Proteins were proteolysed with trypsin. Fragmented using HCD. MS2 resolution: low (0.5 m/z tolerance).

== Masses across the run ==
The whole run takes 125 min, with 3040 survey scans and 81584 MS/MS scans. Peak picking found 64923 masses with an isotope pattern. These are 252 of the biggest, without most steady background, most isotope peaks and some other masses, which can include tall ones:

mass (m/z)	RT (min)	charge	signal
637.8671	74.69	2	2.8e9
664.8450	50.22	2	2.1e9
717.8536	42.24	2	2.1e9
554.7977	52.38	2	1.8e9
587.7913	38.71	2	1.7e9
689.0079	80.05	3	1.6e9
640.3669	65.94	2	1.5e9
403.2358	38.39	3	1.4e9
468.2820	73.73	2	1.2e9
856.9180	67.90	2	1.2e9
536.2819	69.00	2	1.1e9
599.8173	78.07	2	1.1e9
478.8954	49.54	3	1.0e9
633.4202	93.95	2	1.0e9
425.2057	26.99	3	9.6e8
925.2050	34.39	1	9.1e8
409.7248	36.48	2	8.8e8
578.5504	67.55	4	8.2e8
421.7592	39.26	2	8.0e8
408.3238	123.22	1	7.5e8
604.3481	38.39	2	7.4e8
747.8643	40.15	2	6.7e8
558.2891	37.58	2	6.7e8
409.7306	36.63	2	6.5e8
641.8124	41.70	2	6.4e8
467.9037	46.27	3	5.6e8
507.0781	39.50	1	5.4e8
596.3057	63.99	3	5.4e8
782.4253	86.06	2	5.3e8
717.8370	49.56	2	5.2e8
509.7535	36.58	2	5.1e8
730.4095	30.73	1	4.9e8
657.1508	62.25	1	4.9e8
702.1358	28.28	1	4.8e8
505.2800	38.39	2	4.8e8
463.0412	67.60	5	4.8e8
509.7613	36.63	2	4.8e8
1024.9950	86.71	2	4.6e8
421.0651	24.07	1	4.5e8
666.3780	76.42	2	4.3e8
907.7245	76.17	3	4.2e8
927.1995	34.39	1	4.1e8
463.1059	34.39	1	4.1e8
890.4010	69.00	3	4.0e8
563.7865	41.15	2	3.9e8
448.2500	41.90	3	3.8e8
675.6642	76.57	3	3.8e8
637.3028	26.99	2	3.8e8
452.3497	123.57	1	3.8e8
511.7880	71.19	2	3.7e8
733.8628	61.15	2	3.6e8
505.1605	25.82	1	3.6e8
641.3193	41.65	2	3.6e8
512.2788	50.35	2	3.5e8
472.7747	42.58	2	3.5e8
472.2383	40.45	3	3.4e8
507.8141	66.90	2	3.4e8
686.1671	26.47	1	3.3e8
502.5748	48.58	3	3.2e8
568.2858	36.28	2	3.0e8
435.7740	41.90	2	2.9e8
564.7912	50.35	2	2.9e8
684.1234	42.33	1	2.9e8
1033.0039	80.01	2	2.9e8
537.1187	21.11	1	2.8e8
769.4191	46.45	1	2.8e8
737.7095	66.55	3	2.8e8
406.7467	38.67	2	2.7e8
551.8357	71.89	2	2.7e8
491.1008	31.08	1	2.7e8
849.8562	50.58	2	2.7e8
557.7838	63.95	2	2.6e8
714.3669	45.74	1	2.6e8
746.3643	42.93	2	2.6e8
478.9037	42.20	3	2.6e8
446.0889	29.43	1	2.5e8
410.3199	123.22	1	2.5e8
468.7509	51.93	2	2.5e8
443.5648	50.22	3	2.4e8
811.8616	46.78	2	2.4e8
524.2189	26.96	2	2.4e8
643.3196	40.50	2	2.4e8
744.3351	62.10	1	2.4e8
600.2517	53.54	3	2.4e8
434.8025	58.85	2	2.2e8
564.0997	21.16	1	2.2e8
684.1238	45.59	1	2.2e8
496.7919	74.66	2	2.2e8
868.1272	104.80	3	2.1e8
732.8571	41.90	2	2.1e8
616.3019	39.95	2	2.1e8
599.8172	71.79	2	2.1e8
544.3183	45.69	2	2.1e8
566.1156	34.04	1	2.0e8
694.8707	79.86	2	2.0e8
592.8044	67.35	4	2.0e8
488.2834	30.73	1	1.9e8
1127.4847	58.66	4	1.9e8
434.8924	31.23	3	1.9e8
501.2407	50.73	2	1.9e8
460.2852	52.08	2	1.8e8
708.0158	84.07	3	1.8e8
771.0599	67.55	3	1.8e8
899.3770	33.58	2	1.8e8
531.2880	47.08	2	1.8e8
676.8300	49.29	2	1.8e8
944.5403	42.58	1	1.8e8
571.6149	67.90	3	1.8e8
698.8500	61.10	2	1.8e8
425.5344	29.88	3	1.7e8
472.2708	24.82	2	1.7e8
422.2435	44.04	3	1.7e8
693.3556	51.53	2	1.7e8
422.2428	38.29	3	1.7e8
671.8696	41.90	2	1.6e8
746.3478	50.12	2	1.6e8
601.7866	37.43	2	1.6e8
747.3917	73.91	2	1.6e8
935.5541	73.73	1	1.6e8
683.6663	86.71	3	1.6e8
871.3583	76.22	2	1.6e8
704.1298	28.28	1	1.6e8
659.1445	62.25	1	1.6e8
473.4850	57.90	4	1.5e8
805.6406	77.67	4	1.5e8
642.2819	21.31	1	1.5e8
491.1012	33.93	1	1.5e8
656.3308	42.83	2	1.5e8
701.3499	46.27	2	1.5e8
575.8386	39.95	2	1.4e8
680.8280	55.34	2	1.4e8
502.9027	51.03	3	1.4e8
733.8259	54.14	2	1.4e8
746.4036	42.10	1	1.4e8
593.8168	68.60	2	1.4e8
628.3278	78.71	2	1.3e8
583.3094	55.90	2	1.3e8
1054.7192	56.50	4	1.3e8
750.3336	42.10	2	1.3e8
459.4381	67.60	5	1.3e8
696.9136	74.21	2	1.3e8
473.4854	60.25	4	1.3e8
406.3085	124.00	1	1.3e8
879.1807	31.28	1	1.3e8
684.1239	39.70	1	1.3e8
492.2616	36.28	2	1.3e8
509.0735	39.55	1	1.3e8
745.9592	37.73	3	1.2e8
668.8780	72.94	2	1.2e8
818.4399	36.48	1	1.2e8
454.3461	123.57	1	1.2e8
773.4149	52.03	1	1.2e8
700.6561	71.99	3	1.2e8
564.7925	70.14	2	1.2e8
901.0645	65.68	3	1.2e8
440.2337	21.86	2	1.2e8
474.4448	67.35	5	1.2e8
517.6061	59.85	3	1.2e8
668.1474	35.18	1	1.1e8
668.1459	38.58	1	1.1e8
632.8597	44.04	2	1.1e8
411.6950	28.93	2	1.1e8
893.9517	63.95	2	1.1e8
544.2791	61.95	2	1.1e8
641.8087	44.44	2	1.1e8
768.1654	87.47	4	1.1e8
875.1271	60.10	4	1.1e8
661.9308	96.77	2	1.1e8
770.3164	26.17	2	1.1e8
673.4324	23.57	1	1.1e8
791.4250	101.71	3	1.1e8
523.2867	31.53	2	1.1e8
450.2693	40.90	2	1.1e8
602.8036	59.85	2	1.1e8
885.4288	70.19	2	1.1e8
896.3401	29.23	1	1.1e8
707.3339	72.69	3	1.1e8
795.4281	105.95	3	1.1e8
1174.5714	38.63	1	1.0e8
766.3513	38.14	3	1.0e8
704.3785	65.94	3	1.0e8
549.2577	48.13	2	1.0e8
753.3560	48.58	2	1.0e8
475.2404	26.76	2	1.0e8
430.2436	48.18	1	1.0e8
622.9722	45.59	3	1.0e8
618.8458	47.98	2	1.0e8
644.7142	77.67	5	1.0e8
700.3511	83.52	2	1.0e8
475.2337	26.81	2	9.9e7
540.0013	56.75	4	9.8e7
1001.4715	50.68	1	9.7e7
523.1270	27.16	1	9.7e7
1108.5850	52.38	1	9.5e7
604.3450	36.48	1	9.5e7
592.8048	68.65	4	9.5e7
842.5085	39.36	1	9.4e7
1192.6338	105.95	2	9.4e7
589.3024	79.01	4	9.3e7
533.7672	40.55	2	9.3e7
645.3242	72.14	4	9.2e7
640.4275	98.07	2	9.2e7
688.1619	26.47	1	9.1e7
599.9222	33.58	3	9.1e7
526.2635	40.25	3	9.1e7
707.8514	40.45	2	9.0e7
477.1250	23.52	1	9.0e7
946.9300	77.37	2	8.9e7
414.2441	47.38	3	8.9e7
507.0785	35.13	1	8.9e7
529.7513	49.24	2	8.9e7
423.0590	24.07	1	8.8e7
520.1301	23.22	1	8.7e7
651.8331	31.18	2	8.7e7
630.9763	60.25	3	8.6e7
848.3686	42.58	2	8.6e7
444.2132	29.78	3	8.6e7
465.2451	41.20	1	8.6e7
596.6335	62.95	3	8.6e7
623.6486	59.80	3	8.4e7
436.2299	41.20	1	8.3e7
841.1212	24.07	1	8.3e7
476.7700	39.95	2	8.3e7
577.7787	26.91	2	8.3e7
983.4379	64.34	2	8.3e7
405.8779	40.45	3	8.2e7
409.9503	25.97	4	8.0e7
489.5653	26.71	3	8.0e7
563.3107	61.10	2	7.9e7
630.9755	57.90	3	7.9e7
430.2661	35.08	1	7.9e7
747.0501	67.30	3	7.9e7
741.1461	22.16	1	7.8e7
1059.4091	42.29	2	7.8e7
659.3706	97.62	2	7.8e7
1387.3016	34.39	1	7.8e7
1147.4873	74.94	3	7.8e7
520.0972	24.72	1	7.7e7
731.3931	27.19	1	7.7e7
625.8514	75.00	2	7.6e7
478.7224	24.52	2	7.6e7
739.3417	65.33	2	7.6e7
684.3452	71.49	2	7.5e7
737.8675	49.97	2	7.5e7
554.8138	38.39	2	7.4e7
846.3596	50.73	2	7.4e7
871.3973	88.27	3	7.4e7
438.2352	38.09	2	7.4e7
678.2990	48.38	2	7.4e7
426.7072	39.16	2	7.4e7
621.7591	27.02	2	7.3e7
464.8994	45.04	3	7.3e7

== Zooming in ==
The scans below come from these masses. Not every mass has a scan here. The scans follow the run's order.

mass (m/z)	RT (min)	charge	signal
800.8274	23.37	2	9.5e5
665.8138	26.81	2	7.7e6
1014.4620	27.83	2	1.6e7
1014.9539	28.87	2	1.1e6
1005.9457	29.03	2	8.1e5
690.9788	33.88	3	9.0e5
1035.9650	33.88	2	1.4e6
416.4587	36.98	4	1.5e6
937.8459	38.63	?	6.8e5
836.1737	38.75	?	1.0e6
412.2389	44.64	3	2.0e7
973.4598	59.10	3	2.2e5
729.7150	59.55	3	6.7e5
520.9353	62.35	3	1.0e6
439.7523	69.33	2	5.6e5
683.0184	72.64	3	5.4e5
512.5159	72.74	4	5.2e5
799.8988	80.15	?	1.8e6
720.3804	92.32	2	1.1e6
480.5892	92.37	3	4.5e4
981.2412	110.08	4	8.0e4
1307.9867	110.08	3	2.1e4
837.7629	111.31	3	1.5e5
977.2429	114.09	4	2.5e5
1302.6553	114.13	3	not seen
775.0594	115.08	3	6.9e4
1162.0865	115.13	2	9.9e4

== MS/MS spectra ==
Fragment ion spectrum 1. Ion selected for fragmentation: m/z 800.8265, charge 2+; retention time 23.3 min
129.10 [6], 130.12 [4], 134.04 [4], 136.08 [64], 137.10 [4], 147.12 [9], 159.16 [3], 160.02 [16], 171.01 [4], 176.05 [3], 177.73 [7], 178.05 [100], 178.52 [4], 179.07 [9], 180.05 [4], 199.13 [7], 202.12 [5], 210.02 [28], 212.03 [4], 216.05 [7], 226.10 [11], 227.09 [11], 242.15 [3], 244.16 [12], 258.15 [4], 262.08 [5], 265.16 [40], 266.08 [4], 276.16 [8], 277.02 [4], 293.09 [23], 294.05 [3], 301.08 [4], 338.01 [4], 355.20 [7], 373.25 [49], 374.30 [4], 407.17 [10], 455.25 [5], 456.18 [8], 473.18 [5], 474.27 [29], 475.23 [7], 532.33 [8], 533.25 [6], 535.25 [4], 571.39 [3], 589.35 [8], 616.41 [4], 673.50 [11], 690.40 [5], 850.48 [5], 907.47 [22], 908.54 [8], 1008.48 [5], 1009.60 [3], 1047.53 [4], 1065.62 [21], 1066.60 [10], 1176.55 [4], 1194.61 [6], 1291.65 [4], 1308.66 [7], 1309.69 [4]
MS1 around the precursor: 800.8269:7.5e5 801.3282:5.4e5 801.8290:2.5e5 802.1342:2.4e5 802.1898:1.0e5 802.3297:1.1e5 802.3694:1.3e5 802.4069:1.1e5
Assigned peaks: y1 (147.12) | y2 (276.16) | y3 (373.25) | y4 (474.27) | y5 (589.35) | y6 (690.40) | y7 (850.48) | y8 (907.47) | y9 (1008.48) | y10 (1065.62) | y11 (1194.61) | b2 (293.09) | b3 (407.17) | y1-H2O (129.10) | y2-H2O (258.15) | y3-H2O (355.20) | y10-H2O (1047.53) | y11-H2O (1176.55) | a2 (265.16) | y3 isotope (374.30) | y4 isotope (475.23) | y8 isotope (908.54) | y9 isotope (1009.60) | y10 isotope (1066.60)
Call: YENEGTGC[Carbamidomethyl]TDTPEK (high)

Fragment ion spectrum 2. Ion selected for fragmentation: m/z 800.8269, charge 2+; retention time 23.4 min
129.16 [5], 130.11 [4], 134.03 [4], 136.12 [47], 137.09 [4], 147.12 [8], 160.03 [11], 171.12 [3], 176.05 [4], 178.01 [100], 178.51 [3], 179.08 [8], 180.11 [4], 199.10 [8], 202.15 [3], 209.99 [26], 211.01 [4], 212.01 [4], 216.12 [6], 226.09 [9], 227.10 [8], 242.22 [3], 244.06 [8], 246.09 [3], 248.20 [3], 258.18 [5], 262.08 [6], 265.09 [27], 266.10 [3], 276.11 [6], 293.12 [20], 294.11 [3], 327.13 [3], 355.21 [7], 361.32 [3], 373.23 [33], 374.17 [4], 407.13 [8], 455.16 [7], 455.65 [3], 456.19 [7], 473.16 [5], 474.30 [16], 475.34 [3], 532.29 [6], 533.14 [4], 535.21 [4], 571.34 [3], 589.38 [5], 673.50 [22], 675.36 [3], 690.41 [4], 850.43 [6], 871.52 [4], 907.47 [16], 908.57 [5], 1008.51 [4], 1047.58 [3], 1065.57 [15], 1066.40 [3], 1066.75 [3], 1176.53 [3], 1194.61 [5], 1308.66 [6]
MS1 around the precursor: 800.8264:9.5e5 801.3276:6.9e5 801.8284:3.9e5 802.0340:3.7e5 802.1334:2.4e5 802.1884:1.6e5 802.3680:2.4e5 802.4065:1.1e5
Same precursor as scan 1 and at about the same time. Shared peaks include that scan's y4, y5, y6, y7, y8, y9, y10 and y11.
Assigned peaks: y1 (147.12) | y3 (373.23) | y4 (474.30) | y5 (589.38) | y6 (690.41) | y7 (850.43) | y8 (907.47) | y9 (1008.51) | y10 (1065.57) | y11 (1194.61) | b2 (293.12) | b3 (407.13) | y1-H2O (129.16) | y2-H2O (258.18) | y3-H2O (355.21) | y5-H2O (571.34) | y11-H2O (1176.53) | a2 (265.09) | y3 isotope (374.17) | y4 isotope (475.34) | y8 isotope (908.57) | y10 isotope (1066.40)
Call: YENEGTGC[Carbamidomethyl]TDTPEK (high)

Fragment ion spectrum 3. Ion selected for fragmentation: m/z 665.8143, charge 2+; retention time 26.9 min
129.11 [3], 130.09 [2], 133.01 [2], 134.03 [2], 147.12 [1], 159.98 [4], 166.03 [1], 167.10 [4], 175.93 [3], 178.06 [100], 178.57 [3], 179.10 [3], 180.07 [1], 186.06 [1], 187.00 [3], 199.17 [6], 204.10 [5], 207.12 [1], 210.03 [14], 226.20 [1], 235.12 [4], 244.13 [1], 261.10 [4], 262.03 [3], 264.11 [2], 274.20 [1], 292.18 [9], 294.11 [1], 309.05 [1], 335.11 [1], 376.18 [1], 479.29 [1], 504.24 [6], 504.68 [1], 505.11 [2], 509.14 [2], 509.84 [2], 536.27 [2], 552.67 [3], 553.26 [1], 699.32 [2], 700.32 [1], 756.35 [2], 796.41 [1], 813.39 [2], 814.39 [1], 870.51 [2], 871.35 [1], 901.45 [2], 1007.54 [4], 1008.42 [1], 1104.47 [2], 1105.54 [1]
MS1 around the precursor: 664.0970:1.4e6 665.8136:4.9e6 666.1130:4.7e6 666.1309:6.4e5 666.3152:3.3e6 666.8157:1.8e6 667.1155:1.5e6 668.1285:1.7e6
Assigned peaks: y2 (204.10) | y5 (699.32) | y6 (756.35) | y8 (1007.54) | y8++ (504.24) | y1-H2O (129.11) | y2-NH3 (187.00) | b2-NH3 (210.03) | a2 (199.17) | y8 isotope (1008.42)
Call: LIPHNGYC[Carbamidomethyl]D[Carbamidomethyl]GK (very low) or LIPH[Carbamidomethyl]NGYC[Carbamidomethyl]DGK (very low)
The fragments leave the site open.

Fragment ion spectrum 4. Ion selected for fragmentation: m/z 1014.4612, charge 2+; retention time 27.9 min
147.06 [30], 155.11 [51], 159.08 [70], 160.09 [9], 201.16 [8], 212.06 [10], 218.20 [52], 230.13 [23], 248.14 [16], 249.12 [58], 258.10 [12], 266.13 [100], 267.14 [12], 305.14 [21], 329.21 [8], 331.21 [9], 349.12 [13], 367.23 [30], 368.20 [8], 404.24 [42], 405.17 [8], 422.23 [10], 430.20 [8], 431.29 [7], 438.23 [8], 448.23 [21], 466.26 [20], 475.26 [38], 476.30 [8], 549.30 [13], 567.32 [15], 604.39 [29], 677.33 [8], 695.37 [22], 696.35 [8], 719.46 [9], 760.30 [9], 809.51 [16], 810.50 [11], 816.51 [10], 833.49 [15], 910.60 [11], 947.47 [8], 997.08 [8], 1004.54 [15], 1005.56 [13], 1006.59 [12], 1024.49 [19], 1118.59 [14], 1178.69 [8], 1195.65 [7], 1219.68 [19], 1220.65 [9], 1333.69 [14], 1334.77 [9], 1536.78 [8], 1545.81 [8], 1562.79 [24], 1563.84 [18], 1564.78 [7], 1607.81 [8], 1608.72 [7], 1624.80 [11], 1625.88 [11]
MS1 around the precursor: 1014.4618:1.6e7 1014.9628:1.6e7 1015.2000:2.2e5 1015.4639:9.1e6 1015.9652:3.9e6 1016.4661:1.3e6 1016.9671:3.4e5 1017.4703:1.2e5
Assigned peaks: y1 (147.06) | y2 (218.20) | y3 (404.24) | y4 (475.26) | y5 (604.39) | y6 (719.46) | y7 (833.49) | y8 (947.47) | y9 (1004.54) | y10 (1118.59) | y11 (1219.68) | y12 (1333.69) | y14 (1562.79) | b2 (266.13) | b3 (367.23) | b4 (466.26) | b5 (567.32) | b6 (695.37) | b7 (809.51) | b8 (910.60) | b9 (1024.49) | b11 (1195.65) | b15 (1624.80) | y2-NH3 (201.16) | b2-H2O (248.14) | b2-NH3 (249.12) | b3-H2O (349.12) | b4-H2O (448.23) | b5-H2O (549.30) | b6-H2O (677.33) | b11-NH3 (1178.69) | b14-NH3 (1536.78) | b15-NH3 (1607.81) | a4 (438.23) | immonium W (159.08) | b3 isotope (368.20) | y3 isotope (405.17) | y4 isotope (476.30) | b6 isotope (696.35) | y11 isotope (1220.65) | y12 isotope (1334.77) | y14 isotope (1563.84) | b15-NH3 isotope (1608.72) | b15 isotope (1625.88)
Call: HQTVTQNTNGNNDEAWAK (high)

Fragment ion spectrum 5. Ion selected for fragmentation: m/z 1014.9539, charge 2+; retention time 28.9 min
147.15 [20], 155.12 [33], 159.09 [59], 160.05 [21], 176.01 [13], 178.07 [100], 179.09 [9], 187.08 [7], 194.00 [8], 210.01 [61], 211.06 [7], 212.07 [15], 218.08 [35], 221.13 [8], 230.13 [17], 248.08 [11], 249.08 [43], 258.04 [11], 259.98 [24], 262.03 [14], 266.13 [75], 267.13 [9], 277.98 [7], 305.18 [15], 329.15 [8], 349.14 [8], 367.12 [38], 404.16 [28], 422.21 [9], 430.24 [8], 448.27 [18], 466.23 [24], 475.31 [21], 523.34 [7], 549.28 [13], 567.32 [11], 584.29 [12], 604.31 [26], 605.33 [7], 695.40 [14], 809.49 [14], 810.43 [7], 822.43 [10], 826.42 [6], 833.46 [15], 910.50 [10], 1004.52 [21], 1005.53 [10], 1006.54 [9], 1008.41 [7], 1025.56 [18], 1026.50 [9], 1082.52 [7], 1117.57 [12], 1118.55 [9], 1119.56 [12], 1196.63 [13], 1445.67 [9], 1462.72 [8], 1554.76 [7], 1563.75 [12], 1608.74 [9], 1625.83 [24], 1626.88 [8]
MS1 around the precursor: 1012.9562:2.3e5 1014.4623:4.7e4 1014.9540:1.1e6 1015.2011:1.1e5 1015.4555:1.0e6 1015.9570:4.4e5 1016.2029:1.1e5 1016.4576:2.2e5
Relative to scan 4, this peptide measures about 0.99 Da heavier. The peaks in common include that scan's b8, y1, y2, y3, y4, y5, y7 and y9.
Assigned peaks: y1 (147.15) | y2 (218.08) | y3 (404.16) | y4 (475.31) | y5 (604.31) | y7 (833.46) | y9 (1004.52) | y10 (1119.56) | y13 (1462.72) | y14 (1563.75) | b2 (266.13) | b3 (367.12) | b4 (466.23) | b5 (567.32) | b6 (695.40) | b7 (809.49) | b8 (910.50) | b9 (1025.56) | b10 (1082.52) | b11 (1196.63) | b14 (1554.76) | b15 (1625.83) | y13-NH3 (1445.67) | b2-H2O (248.08) | b2-NH3 (249.08) | b3-H2O (349.14) | b4-H2O (448.27) | b5-H2O (549.28) | b9-NH3 (1008.41) | b15-NH3 (1608.74) | immonium W (159.09) | y5 isotope (605.33) | b7 isotope (810.43) | y9 isotope (1005.53) | b9 isotope (1026.50) | b15 isotope (1626.88)
Call: HQTVTQNTN[Deamidated]GNNDEAWAK (fairly high)

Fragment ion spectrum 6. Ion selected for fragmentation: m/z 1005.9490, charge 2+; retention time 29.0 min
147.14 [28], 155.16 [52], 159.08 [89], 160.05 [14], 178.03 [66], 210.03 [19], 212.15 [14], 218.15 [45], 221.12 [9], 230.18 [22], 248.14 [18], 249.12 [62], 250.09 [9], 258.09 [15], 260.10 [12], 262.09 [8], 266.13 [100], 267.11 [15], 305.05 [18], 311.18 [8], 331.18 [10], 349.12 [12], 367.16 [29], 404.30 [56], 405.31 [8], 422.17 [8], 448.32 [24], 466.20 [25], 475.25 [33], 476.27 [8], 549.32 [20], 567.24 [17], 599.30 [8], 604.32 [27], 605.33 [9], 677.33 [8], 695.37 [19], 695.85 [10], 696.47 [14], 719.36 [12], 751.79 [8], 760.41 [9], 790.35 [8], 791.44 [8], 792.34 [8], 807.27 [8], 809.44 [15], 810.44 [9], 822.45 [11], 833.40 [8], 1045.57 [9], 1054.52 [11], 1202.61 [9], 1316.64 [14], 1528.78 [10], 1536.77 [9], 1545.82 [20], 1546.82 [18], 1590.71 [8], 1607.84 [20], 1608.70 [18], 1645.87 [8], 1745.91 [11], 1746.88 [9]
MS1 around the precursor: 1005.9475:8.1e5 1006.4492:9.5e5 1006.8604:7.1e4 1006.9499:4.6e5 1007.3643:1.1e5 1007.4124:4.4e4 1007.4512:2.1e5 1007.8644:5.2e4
Assigned peaks: y1 (147.14) | y2 (218.15) | y3 (404.30) | y4 (475.25) | y5 (604.32) | y6 (719.36) | y7 (833.40) | y11 (1202.61) | y12 (1316.64) | y16 (1745.91) | b2 (266.13) | b3 (367.16) | b4 (466.20) | b5 (567.24) | b6 (695.37) | b7 (809.44) | b14 (1536.77) | b2-H2O (248.14) | b2-NH3 (249.12) | b3-H2O (349.12) | b4-H2O (448.32) | b5-H2O (549.32) | b6-H2O (677.33) | b7-H2O (791.44) | b15-NH3 (1590.71) | immonium W (159.08) | y3 isotope (405.31) | y4 isotope (476.27) | y5 isotope (605.33) | b7 isotope (810.44) | y16 isotope (1746.88)
Call: HQTVTQNTN[Ammonia-loss]GNNDEAWAK (very low) or HQTVTQNTNGN[Ammonia-loss]NDEAWAK (very low) or HQTVTQNTNGNN[Ammonia-loss]DEAWAK (very low)
The fragments leave the site open.

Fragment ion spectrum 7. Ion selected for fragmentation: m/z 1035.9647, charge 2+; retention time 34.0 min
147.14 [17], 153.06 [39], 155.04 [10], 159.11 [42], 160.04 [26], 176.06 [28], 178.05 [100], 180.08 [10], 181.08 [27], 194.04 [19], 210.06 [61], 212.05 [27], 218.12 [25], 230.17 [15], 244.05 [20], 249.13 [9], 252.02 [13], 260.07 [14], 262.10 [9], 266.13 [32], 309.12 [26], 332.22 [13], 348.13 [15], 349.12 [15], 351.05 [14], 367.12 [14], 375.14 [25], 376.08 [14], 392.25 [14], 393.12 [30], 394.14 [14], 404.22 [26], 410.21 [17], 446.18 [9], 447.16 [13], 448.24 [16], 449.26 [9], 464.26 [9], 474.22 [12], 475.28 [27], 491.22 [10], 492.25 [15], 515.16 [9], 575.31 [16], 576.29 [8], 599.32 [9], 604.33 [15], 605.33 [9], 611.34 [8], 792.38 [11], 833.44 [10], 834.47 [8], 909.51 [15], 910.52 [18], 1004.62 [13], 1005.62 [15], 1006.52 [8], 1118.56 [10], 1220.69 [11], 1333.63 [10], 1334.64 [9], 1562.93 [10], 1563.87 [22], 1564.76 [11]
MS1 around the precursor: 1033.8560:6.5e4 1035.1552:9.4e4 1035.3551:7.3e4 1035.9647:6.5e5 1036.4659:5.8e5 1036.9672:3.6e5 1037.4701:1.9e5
Relative to scan 4, this peptide measures about 43.01 Da heavier. Recurring here: that scan's y1, y2, y3, y4, y5, y7, y10 and y12. Shifted by that mass: that scan's b2 to 309.12, b3 to 410.21.
Assigned peaks: y1 (147.14) | y2 (218.12) | y3 (404.22) | y4 (475.28) | y5 (604.33) | y7 (833.44) | y10 (1118.56) | y12 (1333.63) | b1 (181.08) | b2 (309.12) | b3 (410.21) | b3-H2O (392.25) | b3-NH3 (393.12) | b4-H2O (491.22) | b4-NH3 (492.25) | a1 (153.06) | immonium W (159.11) | y12 isotope (1334.64)
Call: [Carbamyl]-HQTVTQNTNGNNDEAWAK (fairly high)

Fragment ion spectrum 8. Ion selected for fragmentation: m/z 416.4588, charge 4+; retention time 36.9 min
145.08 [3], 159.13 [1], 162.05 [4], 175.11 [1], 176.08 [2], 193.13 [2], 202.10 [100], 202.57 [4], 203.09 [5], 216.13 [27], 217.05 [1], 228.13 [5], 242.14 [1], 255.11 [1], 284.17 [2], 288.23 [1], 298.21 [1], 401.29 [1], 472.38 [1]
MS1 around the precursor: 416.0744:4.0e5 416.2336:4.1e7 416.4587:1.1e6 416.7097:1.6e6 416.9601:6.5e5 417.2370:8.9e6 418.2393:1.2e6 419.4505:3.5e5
Assigned peaks: -
Call: unassigned

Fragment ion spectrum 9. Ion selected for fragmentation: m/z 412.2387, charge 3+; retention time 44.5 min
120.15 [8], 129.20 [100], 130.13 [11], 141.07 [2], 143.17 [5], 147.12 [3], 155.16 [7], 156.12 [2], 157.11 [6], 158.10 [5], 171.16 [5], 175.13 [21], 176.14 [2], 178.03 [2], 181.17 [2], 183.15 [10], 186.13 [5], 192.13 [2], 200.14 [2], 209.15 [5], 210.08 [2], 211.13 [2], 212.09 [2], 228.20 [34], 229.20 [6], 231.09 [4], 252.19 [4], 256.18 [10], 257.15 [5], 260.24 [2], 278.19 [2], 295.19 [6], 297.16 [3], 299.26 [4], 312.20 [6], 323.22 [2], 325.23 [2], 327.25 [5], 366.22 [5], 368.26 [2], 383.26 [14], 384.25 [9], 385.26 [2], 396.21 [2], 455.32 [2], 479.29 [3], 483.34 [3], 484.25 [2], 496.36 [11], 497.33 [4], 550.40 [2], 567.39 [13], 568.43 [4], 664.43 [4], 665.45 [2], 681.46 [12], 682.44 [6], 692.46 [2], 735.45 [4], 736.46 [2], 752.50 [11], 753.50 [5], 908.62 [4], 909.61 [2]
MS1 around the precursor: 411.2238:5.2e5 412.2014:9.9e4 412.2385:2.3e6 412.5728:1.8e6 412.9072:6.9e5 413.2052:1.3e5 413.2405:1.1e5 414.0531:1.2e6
Assigned peaks: y1 (175.13) | y2 (312.20) | y3 (383.26) | y4 (496.36) | y5 (567.39) | y6 (681.46) | y7 (752.50) | y9 (908.62) | b2 (256.18) | b3 (327.25) | b5 (483.34) | y2-NH3 (295.19) | y4-NH3 (479.29) | y6-NH3 (664.43) | y7-NH3 (735.45) | a1 (129.20) | a2 (228.20) | a3 (299.26) | y4 isotope (497.33) | y5 isotope (568.43) | y6-NH3 isotope (665.45) | y6 isotope (682.44) | y7-NH3 isotope (736.46) | y7 isotope (753.50) | y9 isotope (909.61)
Call: [Carbamidomethyl]-VVAGVANALAHR (medium)

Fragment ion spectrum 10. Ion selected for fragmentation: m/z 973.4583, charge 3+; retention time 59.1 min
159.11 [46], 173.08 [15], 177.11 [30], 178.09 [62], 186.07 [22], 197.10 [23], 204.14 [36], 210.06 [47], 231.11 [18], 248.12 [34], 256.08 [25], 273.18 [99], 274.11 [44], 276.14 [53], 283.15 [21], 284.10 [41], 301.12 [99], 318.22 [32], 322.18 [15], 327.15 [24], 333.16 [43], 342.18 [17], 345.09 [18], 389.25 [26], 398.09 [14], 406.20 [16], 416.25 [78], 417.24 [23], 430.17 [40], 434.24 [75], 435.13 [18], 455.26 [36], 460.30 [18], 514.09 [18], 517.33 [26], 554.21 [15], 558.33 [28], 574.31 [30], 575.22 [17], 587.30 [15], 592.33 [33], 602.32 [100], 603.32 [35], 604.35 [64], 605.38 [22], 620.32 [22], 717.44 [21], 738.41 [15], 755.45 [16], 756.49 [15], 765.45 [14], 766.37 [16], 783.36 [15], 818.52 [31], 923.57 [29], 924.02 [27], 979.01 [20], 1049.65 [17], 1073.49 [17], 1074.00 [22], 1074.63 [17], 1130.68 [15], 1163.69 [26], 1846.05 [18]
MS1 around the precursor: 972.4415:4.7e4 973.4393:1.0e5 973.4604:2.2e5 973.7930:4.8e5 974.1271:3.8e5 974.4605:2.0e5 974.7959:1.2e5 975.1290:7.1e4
Assigned peaks: y2 (204.14) | y3 (318.22) | y4 (389.25) | y5 (460.30) | y5++ (231.11) | y6 (517.33) | y7 (604.35) | y8 (717.44) | y9 (818.52) | y11 (1049.65) | y12 (1163.69) | y19++ (923.57) | y22++ (1074.00) | b2 (301.12) | b3 (430.17) | y7-NH3 (587.30) | b2-H2O (283.15) | b2-NH3 (284.10) | a2 (273.18) | b14-H2O++ or b6-H2O (755.45) | immonium W (159.11) | y7 isotope (605.38)
Call: NWETEITAQPDGGKVENC[Carbamidomethyl]ATLSGAANGK (fairly high)

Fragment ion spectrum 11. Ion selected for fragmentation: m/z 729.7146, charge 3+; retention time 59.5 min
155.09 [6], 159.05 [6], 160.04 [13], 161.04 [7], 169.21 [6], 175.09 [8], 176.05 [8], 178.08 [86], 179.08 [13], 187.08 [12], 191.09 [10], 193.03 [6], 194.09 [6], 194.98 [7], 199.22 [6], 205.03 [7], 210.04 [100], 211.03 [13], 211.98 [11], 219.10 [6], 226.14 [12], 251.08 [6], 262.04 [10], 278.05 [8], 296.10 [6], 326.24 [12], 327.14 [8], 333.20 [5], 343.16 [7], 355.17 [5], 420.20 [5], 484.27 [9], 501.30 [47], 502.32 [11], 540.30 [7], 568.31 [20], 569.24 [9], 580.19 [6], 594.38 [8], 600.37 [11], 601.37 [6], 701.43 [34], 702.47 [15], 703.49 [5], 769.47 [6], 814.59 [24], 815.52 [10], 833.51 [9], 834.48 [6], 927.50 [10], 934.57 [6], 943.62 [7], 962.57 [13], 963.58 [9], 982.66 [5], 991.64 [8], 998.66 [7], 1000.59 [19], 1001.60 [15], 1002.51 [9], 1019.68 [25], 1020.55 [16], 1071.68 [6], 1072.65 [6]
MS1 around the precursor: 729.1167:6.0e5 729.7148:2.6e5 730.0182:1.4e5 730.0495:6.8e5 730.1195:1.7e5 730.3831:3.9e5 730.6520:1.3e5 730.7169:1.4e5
Assigned peaks: y1 (175.09) | y5 (501.30) | y6 (600.37) | y7 (701.43) | y8 (814.59) | y9 (943.62) | y10 (1000.59) | y11 (1071.68) | b2 (343.16) | b4 (568.31) | b5++ (333.20) | b7 (833.51) | b8 (962.57) | b9 (1019.68) | b11++ (594.38) | y5-NH3 (484.27) | b2-NH3 (326.24) | a4 (540.30) | a8 (934.57) | y5 isotope (502.32) | b4 isotope (569.24) | y6 isotope (601.37) | y7 isotope (702.47) | b7 isotope (834.48) | b8 isotope (963.58) | y10 isotope (1001.60) | b9 isotope (1020.55)
Call: WRPQPPAEGPAGELTVPGTAR (high)

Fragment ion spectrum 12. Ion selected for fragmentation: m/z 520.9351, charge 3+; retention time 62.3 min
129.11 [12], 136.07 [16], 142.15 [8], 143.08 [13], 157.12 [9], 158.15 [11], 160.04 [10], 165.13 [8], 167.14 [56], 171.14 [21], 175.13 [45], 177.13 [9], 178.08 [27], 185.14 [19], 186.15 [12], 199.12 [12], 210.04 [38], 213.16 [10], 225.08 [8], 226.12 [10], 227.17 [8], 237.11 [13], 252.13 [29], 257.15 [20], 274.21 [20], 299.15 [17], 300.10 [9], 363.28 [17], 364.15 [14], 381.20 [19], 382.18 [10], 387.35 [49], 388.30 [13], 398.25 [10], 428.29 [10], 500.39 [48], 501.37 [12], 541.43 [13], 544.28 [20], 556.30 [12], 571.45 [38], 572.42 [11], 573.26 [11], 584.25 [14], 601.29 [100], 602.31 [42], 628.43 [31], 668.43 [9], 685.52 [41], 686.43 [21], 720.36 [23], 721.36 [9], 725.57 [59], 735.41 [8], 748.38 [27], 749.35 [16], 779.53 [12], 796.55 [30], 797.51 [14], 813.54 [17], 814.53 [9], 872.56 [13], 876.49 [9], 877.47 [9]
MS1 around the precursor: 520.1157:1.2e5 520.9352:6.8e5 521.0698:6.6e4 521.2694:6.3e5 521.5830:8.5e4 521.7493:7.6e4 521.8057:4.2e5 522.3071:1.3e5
Assigned peaks: y1 (175.13) | y2 (274.21) | y3 (387.35) | y4 (500.39) | y5 (571.45) | y6 (685.52) | y7 (813.54) | b2 (252.13) | b3 (381.20) | b4 (544.28) | b5 (601.29) | b6 (748.38) | b7 (876.49) | y1-H2O (157.12) | y1-NH3 (158.15) | a1 (167.14) | immonium Y (136.07) | y3 isotope (388.30) | y4 isotope (501.37) | y5 isotope (572.42) | b5 isotope (602.31) | y6 isotope (686.43) | b6 isotope (749.35) | y7 isotope (814.53)
Call: H[Carbamidomethyl]GEYGFQNALIVR (low) or [Carbamidomethyl]-HGEYGFQNALIVR (very low)
The fragments leave the site open.

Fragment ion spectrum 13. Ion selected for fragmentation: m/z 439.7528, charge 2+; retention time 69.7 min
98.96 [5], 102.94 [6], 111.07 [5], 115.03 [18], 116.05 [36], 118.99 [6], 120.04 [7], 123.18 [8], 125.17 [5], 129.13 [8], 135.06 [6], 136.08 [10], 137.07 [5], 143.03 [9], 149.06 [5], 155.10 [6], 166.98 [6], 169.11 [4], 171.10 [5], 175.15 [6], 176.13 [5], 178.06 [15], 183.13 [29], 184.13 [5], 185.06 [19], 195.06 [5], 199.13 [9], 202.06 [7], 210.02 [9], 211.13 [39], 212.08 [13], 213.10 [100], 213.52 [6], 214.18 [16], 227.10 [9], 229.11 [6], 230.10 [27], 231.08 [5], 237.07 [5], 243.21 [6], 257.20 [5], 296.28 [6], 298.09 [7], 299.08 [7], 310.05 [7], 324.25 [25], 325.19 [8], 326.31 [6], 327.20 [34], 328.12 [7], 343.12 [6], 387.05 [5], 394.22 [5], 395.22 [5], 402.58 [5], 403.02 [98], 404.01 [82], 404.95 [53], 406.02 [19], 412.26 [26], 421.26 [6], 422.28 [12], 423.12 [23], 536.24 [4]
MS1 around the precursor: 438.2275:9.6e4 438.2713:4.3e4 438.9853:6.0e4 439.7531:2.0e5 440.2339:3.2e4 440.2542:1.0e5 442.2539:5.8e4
Assigned peaks: y1 (116.05) | y2 (213.10) | b2 (230.10) | b3 (327.20) | b3-NH3 (310.05) | b4-H2O (422.28) | b4-NH3 (423.12) | b5-NH3 (536.24) | a2 (202.06) | a3 (299.08)
Call: DNPLILPP (medium)

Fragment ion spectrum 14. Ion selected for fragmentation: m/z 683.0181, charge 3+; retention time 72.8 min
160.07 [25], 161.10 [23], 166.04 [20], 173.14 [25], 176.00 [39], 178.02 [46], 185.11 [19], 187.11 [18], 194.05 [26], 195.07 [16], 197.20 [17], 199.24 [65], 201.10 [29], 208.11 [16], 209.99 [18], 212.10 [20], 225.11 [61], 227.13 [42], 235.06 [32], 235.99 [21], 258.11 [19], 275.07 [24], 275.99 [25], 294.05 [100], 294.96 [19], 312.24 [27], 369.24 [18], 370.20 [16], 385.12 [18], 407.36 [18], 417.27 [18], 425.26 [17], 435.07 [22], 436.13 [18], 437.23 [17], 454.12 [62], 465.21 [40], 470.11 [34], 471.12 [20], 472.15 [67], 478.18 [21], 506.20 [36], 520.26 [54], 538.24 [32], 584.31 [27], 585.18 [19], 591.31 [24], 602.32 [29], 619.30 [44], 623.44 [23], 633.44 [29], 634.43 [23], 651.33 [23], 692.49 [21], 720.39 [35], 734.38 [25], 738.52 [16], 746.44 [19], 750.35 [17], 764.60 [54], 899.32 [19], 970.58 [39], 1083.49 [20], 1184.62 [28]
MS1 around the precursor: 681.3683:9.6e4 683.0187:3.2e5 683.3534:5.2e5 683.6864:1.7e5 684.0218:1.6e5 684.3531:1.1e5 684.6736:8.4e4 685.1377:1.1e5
Assigned peaks: y1 (166.04) | y4 (465.21) | y5 (602.32) | y7 (899.32) | y8 (970.58) | y9 (1083.49) | y10 (1184.62) | b2 (227.13) | b5 (538.24) | b6 (651.33) | b7 (764.60) | b5-H2O (520.26) | a2 (199.24) | a6 (623.44) | b6-H2O or y11-H2O++ (633.44) | b7-H2O or y13-H2O++ (746.44)
Call: LLSHSLLVTLAC[Carbamidomethyl]HHPSDF (high)

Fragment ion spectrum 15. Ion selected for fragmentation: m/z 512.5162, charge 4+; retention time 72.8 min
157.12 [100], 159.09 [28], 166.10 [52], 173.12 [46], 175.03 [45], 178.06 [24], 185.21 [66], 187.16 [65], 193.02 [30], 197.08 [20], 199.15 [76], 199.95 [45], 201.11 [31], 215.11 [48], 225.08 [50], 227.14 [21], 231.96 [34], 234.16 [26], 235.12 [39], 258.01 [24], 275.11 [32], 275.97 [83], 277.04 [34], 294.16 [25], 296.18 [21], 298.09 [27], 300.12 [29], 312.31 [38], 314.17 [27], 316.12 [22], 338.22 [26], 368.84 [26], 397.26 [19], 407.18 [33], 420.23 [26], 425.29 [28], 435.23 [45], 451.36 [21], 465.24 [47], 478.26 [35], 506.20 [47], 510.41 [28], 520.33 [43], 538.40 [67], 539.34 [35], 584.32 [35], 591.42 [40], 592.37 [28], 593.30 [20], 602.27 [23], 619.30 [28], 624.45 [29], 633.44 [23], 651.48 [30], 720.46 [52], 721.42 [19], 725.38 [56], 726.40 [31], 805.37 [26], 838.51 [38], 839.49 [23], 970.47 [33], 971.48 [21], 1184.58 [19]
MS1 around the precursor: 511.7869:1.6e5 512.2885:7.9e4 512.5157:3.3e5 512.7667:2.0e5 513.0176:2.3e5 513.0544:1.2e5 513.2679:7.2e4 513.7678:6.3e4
The same neutral mass as scan 14, in a different charge state and at about the same time. The peaks in common include scan 14's b2, b5, b6, y1, y4, y5, y8 and y10.
Assigned peaks: y1 (166.10) | y4 (465.24) | y5 (602.27) | y8 (970.47) | y10 (1184.58) | b2 (227.14) | b3 (314.17) | b4 (451.36) | b5 (538.40) | b6 (651.48) | b3-H2O (296.18) | b5-H2O (520.33) | a2 (199.15) | a5 (510.41) | b6-H2O or y11-H2O++ (633.44) | y8 isotope (971.48)
Call: LLSHSLLVTLAC[Carbamidomethyl]HHPSDF (high)

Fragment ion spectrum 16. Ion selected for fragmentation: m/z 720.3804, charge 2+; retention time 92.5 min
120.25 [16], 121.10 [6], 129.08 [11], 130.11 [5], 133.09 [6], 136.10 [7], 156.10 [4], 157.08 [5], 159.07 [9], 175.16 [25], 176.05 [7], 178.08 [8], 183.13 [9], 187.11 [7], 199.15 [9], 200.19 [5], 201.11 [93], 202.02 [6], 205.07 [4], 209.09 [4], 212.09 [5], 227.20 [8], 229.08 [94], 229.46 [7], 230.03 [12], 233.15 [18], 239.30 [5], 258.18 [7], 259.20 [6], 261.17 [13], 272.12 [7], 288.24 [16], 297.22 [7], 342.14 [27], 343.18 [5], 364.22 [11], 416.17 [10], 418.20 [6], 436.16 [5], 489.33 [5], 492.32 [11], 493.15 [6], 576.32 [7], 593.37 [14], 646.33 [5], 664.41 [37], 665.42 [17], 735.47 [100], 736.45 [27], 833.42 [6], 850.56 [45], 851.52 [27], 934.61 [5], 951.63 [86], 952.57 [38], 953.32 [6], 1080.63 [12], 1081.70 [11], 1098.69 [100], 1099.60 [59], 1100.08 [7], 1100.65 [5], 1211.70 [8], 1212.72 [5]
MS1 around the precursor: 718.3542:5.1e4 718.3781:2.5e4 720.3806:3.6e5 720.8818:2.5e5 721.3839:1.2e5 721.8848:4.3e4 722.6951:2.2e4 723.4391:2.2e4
Assigned peaks: y1 (175.16) | y2 (288.24) | y4 (492.32) | y5 (593.37) | y6 (664.41) | y7 (735.47) | y8 (850.56) | y9 (951.63) | y10 (1098.69) | y11 (1211.70) | b2 (229.08) | b3 (342.14) | b4 (489.33) | y1-H2O (157.08) | y3-NH3 (418.20) | y5-NH3 (576.32) | y6-H2O (646.33) | y8-NH3 (833.42) | y10-H2O (1080.63) | b2-NH3 (212.09) | a2 (201.11) | immonium F (120.25) | y6 isotope (665.42) | y7 isotope (736.45) | y8 isotope (851.52) | y9 isotope (952.57) | y10 isotope (1099.60) | y11 isotope (1212.72)
Call: DLLFTDAATGFLR (high)

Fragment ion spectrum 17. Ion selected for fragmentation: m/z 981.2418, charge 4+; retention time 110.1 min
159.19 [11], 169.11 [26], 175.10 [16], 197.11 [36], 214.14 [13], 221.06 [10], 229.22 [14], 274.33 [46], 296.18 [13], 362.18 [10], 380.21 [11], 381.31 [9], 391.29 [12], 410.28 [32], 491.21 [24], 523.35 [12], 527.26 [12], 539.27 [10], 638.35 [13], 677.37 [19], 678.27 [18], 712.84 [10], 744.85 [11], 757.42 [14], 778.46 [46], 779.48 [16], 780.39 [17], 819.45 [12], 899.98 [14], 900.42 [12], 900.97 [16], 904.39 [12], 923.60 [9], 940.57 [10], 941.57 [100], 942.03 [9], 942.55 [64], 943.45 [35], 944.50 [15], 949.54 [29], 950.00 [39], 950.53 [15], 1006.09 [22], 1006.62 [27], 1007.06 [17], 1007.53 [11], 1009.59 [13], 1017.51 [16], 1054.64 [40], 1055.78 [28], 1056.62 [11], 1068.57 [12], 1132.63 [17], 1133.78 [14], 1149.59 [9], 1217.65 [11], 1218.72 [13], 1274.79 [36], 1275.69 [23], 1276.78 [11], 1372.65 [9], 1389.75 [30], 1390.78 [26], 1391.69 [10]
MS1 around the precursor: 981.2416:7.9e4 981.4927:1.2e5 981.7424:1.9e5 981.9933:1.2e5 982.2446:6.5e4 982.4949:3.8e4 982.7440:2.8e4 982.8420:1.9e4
Assigned peaks: y1 (175.10) | y4 (491.21) | y5 (677.37) | y6 (778.46) | y7 (941.57) | y8 (1054.64) | y9 (1217.65) | y10 (1274.79) | y11 (1389.75) | b3 (380.21) | b4 (527.26) | b6 (757.42) | b7 (904.39) | b8 (1017.51) | b9 (1132.63) | b14++ (899.98) | b15++ (949.54) | b16++ (1006.09) | b3-H2O (362.18) | immonium W (159.19) | y6 isotope (779.48) | y8 isotope (1055.78) | b9 isotope (1133.78) | y10 isotope (1275.69) | y11 isotope (1390.78)
Call: EIHM[Oxidation]TEFLDKLDFYVLPVVNIDGYIYTWTTNR (high)

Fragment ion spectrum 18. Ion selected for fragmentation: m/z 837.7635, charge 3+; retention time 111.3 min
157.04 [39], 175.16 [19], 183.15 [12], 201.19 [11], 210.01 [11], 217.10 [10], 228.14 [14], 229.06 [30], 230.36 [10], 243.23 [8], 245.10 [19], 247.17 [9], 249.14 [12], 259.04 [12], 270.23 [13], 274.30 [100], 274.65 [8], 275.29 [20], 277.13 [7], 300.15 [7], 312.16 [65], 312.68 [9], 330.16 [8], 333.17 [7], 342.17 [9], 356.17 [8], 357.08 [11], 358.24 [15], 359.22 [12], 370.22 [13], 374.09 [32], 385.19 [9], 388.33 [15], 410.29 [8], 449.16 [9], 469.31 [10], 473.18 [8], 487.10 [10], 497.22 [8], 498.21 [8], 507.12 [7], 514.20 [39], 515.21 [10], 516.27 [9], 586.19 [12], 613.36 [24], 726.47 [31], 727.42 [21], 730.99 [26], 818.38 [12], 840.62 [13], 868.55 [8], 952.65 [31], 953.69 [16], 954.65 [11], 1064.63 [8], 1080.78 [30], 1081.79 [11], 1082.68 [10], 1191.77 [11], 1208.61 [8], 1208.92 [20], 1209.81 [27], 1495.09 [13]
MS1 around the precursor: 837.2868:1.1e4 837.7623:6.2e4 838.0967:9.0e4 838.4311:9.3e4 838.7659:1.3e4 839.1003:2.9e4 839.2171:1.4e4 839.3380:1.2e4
Assigned peaks: y1 (175.16) | y2 (312.16) | y5 (613.36) | y6 (726.47) | y8 (952.65) | y9 (1080.78) | y10 (1208.61) | b2 (270.23) | b3 (385.19) | y3-NH3 (410.29) | y4-NH3 (497.22) | b1 or y1-H2O (157.04) | y4 or b4 (514.20) | y8 isotope (953.69) | y9 isotope (1081.79)
Call: [Carbamyl]-ILDEEVFEGDIQQLLLVSDHR (fairly high)

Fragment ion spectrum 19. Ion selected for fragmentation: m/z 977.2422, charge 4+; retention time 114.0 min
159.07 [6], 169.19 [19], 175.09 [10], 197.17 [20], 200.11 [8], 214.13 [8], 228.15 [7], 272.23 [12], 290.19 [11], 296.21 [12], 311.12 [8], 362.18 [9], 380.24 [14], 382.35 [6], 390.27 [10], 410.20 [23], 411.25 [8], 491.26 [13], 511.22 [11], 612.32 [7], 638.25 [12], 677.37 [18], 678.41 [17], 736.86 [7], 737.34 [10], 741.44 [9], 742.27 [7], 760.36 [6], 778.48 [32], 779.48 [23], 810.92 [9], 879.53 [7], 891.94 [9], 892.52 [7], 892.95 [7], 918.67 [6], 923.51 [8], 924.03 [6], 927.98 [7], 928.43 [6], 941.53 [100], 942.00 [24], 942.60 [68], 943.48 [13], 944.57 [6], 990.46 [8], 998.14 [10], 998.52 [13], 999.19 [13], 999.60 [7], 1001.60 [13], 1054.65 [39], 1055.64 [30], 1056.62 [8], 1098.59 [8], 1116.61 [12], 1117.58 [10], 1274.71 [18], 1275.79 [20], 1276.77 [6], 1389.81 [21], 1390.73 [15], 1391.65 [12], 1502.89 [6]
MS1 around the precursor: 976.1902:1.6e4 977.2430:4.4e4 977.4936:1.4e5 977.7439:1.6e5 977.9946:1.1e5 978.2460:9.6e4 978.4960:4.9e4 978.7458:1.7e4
Against scan 17, this peptide measures about 16.00 Da lighter. Recurring here: scan 17's y1, y4, y5, y6, y7, y8, y10 and y11. Shifted by that mass, divided by the ion's charge: that scan's b4 to 511.22, b6 to 741.44, b8 to 1001.60, b9 to 1116.61, b14++ to 891.94.
Assigned peaks: y1 (175.09) | y3 (390.27) | y4 (491.26) | y5 (677.37) | y6 (778.48) | y7 (941.53) | y8 (1054.65) | y10 (1274.71) | y11 (1389.81) | y12 (1502.89) | b3 (380.24) | b4 (511.22) | b5 (612.32) | b6 (741.44) | b8 (1001.60) | b9 (1116.61) | b12++ (736.86) | b14++ (891.94) | b16++ (998.14) | y2-NH3 (272.23) | y6-H2O (760.36) | y7-H2O (923.51) | b9-H2O (1098.59) | b3-H2O or b6-H2O++ (362.18) | immonium W (159.07) | y8 isotope (1055.64) | b9 isotope (1117.58) | y11 isotope (1390.73)
Call: EIHMTEFLDKLDFYVLPVVNIDGYIYTWTTNR (high)

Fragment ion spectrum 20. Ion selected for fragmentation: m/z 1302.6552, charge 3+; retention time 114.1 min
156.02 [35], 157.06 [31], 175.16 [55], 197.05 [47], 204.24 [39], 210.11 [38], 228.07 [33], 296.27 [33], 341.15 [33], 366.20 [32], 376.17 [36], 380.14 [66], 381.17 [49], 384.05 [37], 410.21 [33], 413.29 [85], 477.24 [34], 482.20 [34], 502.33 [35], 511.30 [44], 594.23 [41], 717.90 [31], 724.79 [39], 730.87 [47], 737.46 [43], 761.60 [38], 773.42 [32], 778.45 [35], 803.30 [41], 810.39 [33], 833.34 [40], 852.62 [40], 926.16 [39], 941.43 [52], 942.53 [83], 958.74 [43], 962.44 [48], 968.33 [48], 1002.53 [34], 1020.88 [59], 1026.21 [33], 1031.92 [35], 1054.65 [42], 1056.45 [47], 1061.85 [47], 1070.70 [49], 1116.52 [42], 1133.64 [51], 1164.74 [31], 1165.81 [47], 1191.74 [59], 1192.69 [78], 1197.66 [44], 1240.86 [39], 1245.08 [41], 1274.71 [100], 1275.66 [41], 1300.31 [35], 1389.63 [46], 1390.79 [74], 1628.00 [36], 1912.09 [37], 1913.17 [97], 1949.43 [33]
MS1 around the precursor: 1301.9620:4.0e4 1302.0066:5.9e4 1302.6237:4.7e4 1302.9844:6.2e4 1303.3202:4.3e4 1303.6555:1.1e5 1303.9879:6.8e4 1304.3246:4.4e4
The same neutral mass as scan 19, in a different charge state and at about the same time. The peaks in common include that scan's b4, b9, y1, y6, y7, y8, y10 and y11.
Assigned peaks: y1 (175.16) | y6 (778.45) | y7 (941.43) | y8 (1054.65) | y10 (1274.71) | y11 (1389.63) | y16 (1912.09) | b3 (380.14) | b4 (511.30) | b9 (1116.52) | b13++ (810.39) | y10 isotope (1275.66)
Call: EIHMTEFLDKLDFYVLPVVNIDGYIYTWTTNR (fairly high)

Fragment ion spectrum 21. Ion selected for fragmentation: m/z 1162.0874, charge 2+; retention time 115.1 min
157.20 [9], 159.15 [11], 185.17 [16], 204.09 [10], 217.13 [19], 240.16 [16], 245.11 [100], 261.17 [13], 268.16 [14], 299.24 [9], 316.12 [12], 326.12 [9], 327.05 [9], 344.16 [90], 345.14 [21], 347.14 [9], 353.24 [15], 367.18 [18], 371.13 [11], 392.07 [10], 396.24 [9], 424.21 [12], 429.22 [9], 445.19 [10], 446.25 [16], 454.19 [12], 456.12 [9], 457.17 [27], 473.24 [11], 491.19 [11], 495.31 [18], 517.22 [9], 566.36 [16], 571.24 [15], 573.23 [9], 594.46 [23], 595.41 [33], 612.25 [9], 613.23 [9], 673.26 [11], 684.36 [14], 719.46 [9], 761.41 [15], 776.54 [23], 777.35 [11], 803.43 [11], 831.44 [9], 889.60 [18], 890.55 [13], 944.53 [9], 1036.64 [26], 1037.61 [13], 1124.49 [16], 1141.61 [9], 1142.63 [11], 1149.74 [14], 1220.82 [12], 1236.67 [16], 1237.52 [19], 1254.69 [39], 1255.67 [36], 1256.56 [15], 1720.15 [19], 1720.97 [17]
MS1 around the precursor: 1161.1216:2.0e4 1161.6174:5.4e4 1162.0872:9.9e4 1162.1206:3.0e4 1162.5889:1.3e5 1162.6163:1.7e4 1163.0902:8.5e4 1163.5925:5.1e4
Assigned peaks: y3 (446.25) | y6 (719.46) | y7 (776.54) | y8 (889.60) | y9 (1036.64) | y10 (1149.74) | y11 (1220.82) | y15 (1720.15) | b2 (245.11) | b3 (344.16) | b4 (457.17) | b3-H2O (326.12) | a2 (217.13) | a3 (316.12) | a4 or y3-NH3 (429.22) | immonium W (159.15) | y7 isotope (777.35) | y9 isotope (1037.61) | y15 isotope (1720.97)
Call: DEVLFPSWEALFLGSEGWLK (high)

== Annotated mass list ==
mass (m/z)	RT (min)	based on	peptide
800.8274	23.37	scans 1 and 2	YENEGTGC[Carbamidomethyl]TDTPEK
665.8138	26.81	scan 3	LIPHNGYC[Carbamidomethyl]D[Carbamidomethyl]GK (only a guess)
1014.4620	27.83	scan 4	HQTVTQNTNGNNDEAWAK
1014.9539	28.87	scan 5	HQTVTQNTN[Deamidated]GNNDEAWAK
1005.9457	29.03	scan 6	HQTVTQNTN[Ammonia-loss]GNNDEAWAK (only a guess)
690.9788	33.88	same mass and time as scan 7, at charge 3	[Carbamyl]-HQTVTQNTNGNNDEAWAK
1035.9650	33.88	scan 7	[Carbamyl]-HQTVTQNTNGNNDEAWAK
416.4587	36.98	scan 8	unlabelled
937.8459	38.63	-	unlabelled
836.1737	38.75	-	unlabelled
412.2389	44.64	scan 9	[Carbamidomethyl]-VVAGVANALAHR (uncertain)
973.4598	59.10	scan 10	NWETEITAQPDGGKVENC[Carbamidomethyl]ATLSGAANGK
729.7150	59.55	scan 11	WRPQPPAEGPAGELTVPGTAR
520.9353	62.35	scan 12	H[Carbamidomethyl]GEYGFQNALIVR (only a guess)
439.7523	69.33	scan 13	DNPLILPP (uncertain)
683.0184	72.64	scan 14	LLSHSLLVTLAC[Carbamidomethyl]HHPSDF
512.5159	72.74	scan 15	LLSHSLLVTLAC[Carbamidomethyl]HHPSDF
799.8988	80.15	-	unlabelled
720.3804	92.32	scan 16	DLLFTDAATGFLR
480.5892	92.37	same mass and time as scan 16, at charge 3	DLLFTDAATGFLR
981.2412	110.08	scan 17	EIHM[Oxidation]TEFLDKLDFYVLPVVNIDGYIYTWTTNR
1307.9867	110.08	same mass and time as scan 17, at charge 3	EIHM[Oxidation]TEFLDKLDFYVLPVVNIDGYIYTWTTNR
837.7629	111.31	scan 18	[Carbamyl]-ILDEEVFEGDIQQLLLVSDHR
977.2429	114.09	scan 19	EIHMTEFLDKLDFYVLPVVNIDGYIYTWTTNR
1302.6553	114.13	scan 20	EIHMTEFLDKLDFYVLPVVNIDGYIYTWTTNR
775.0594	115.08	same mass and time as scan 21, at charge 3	DEVLFPSWEALFLGSEGWLK
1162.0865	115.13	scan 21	DEVLFPSWEALFLGSEGWLK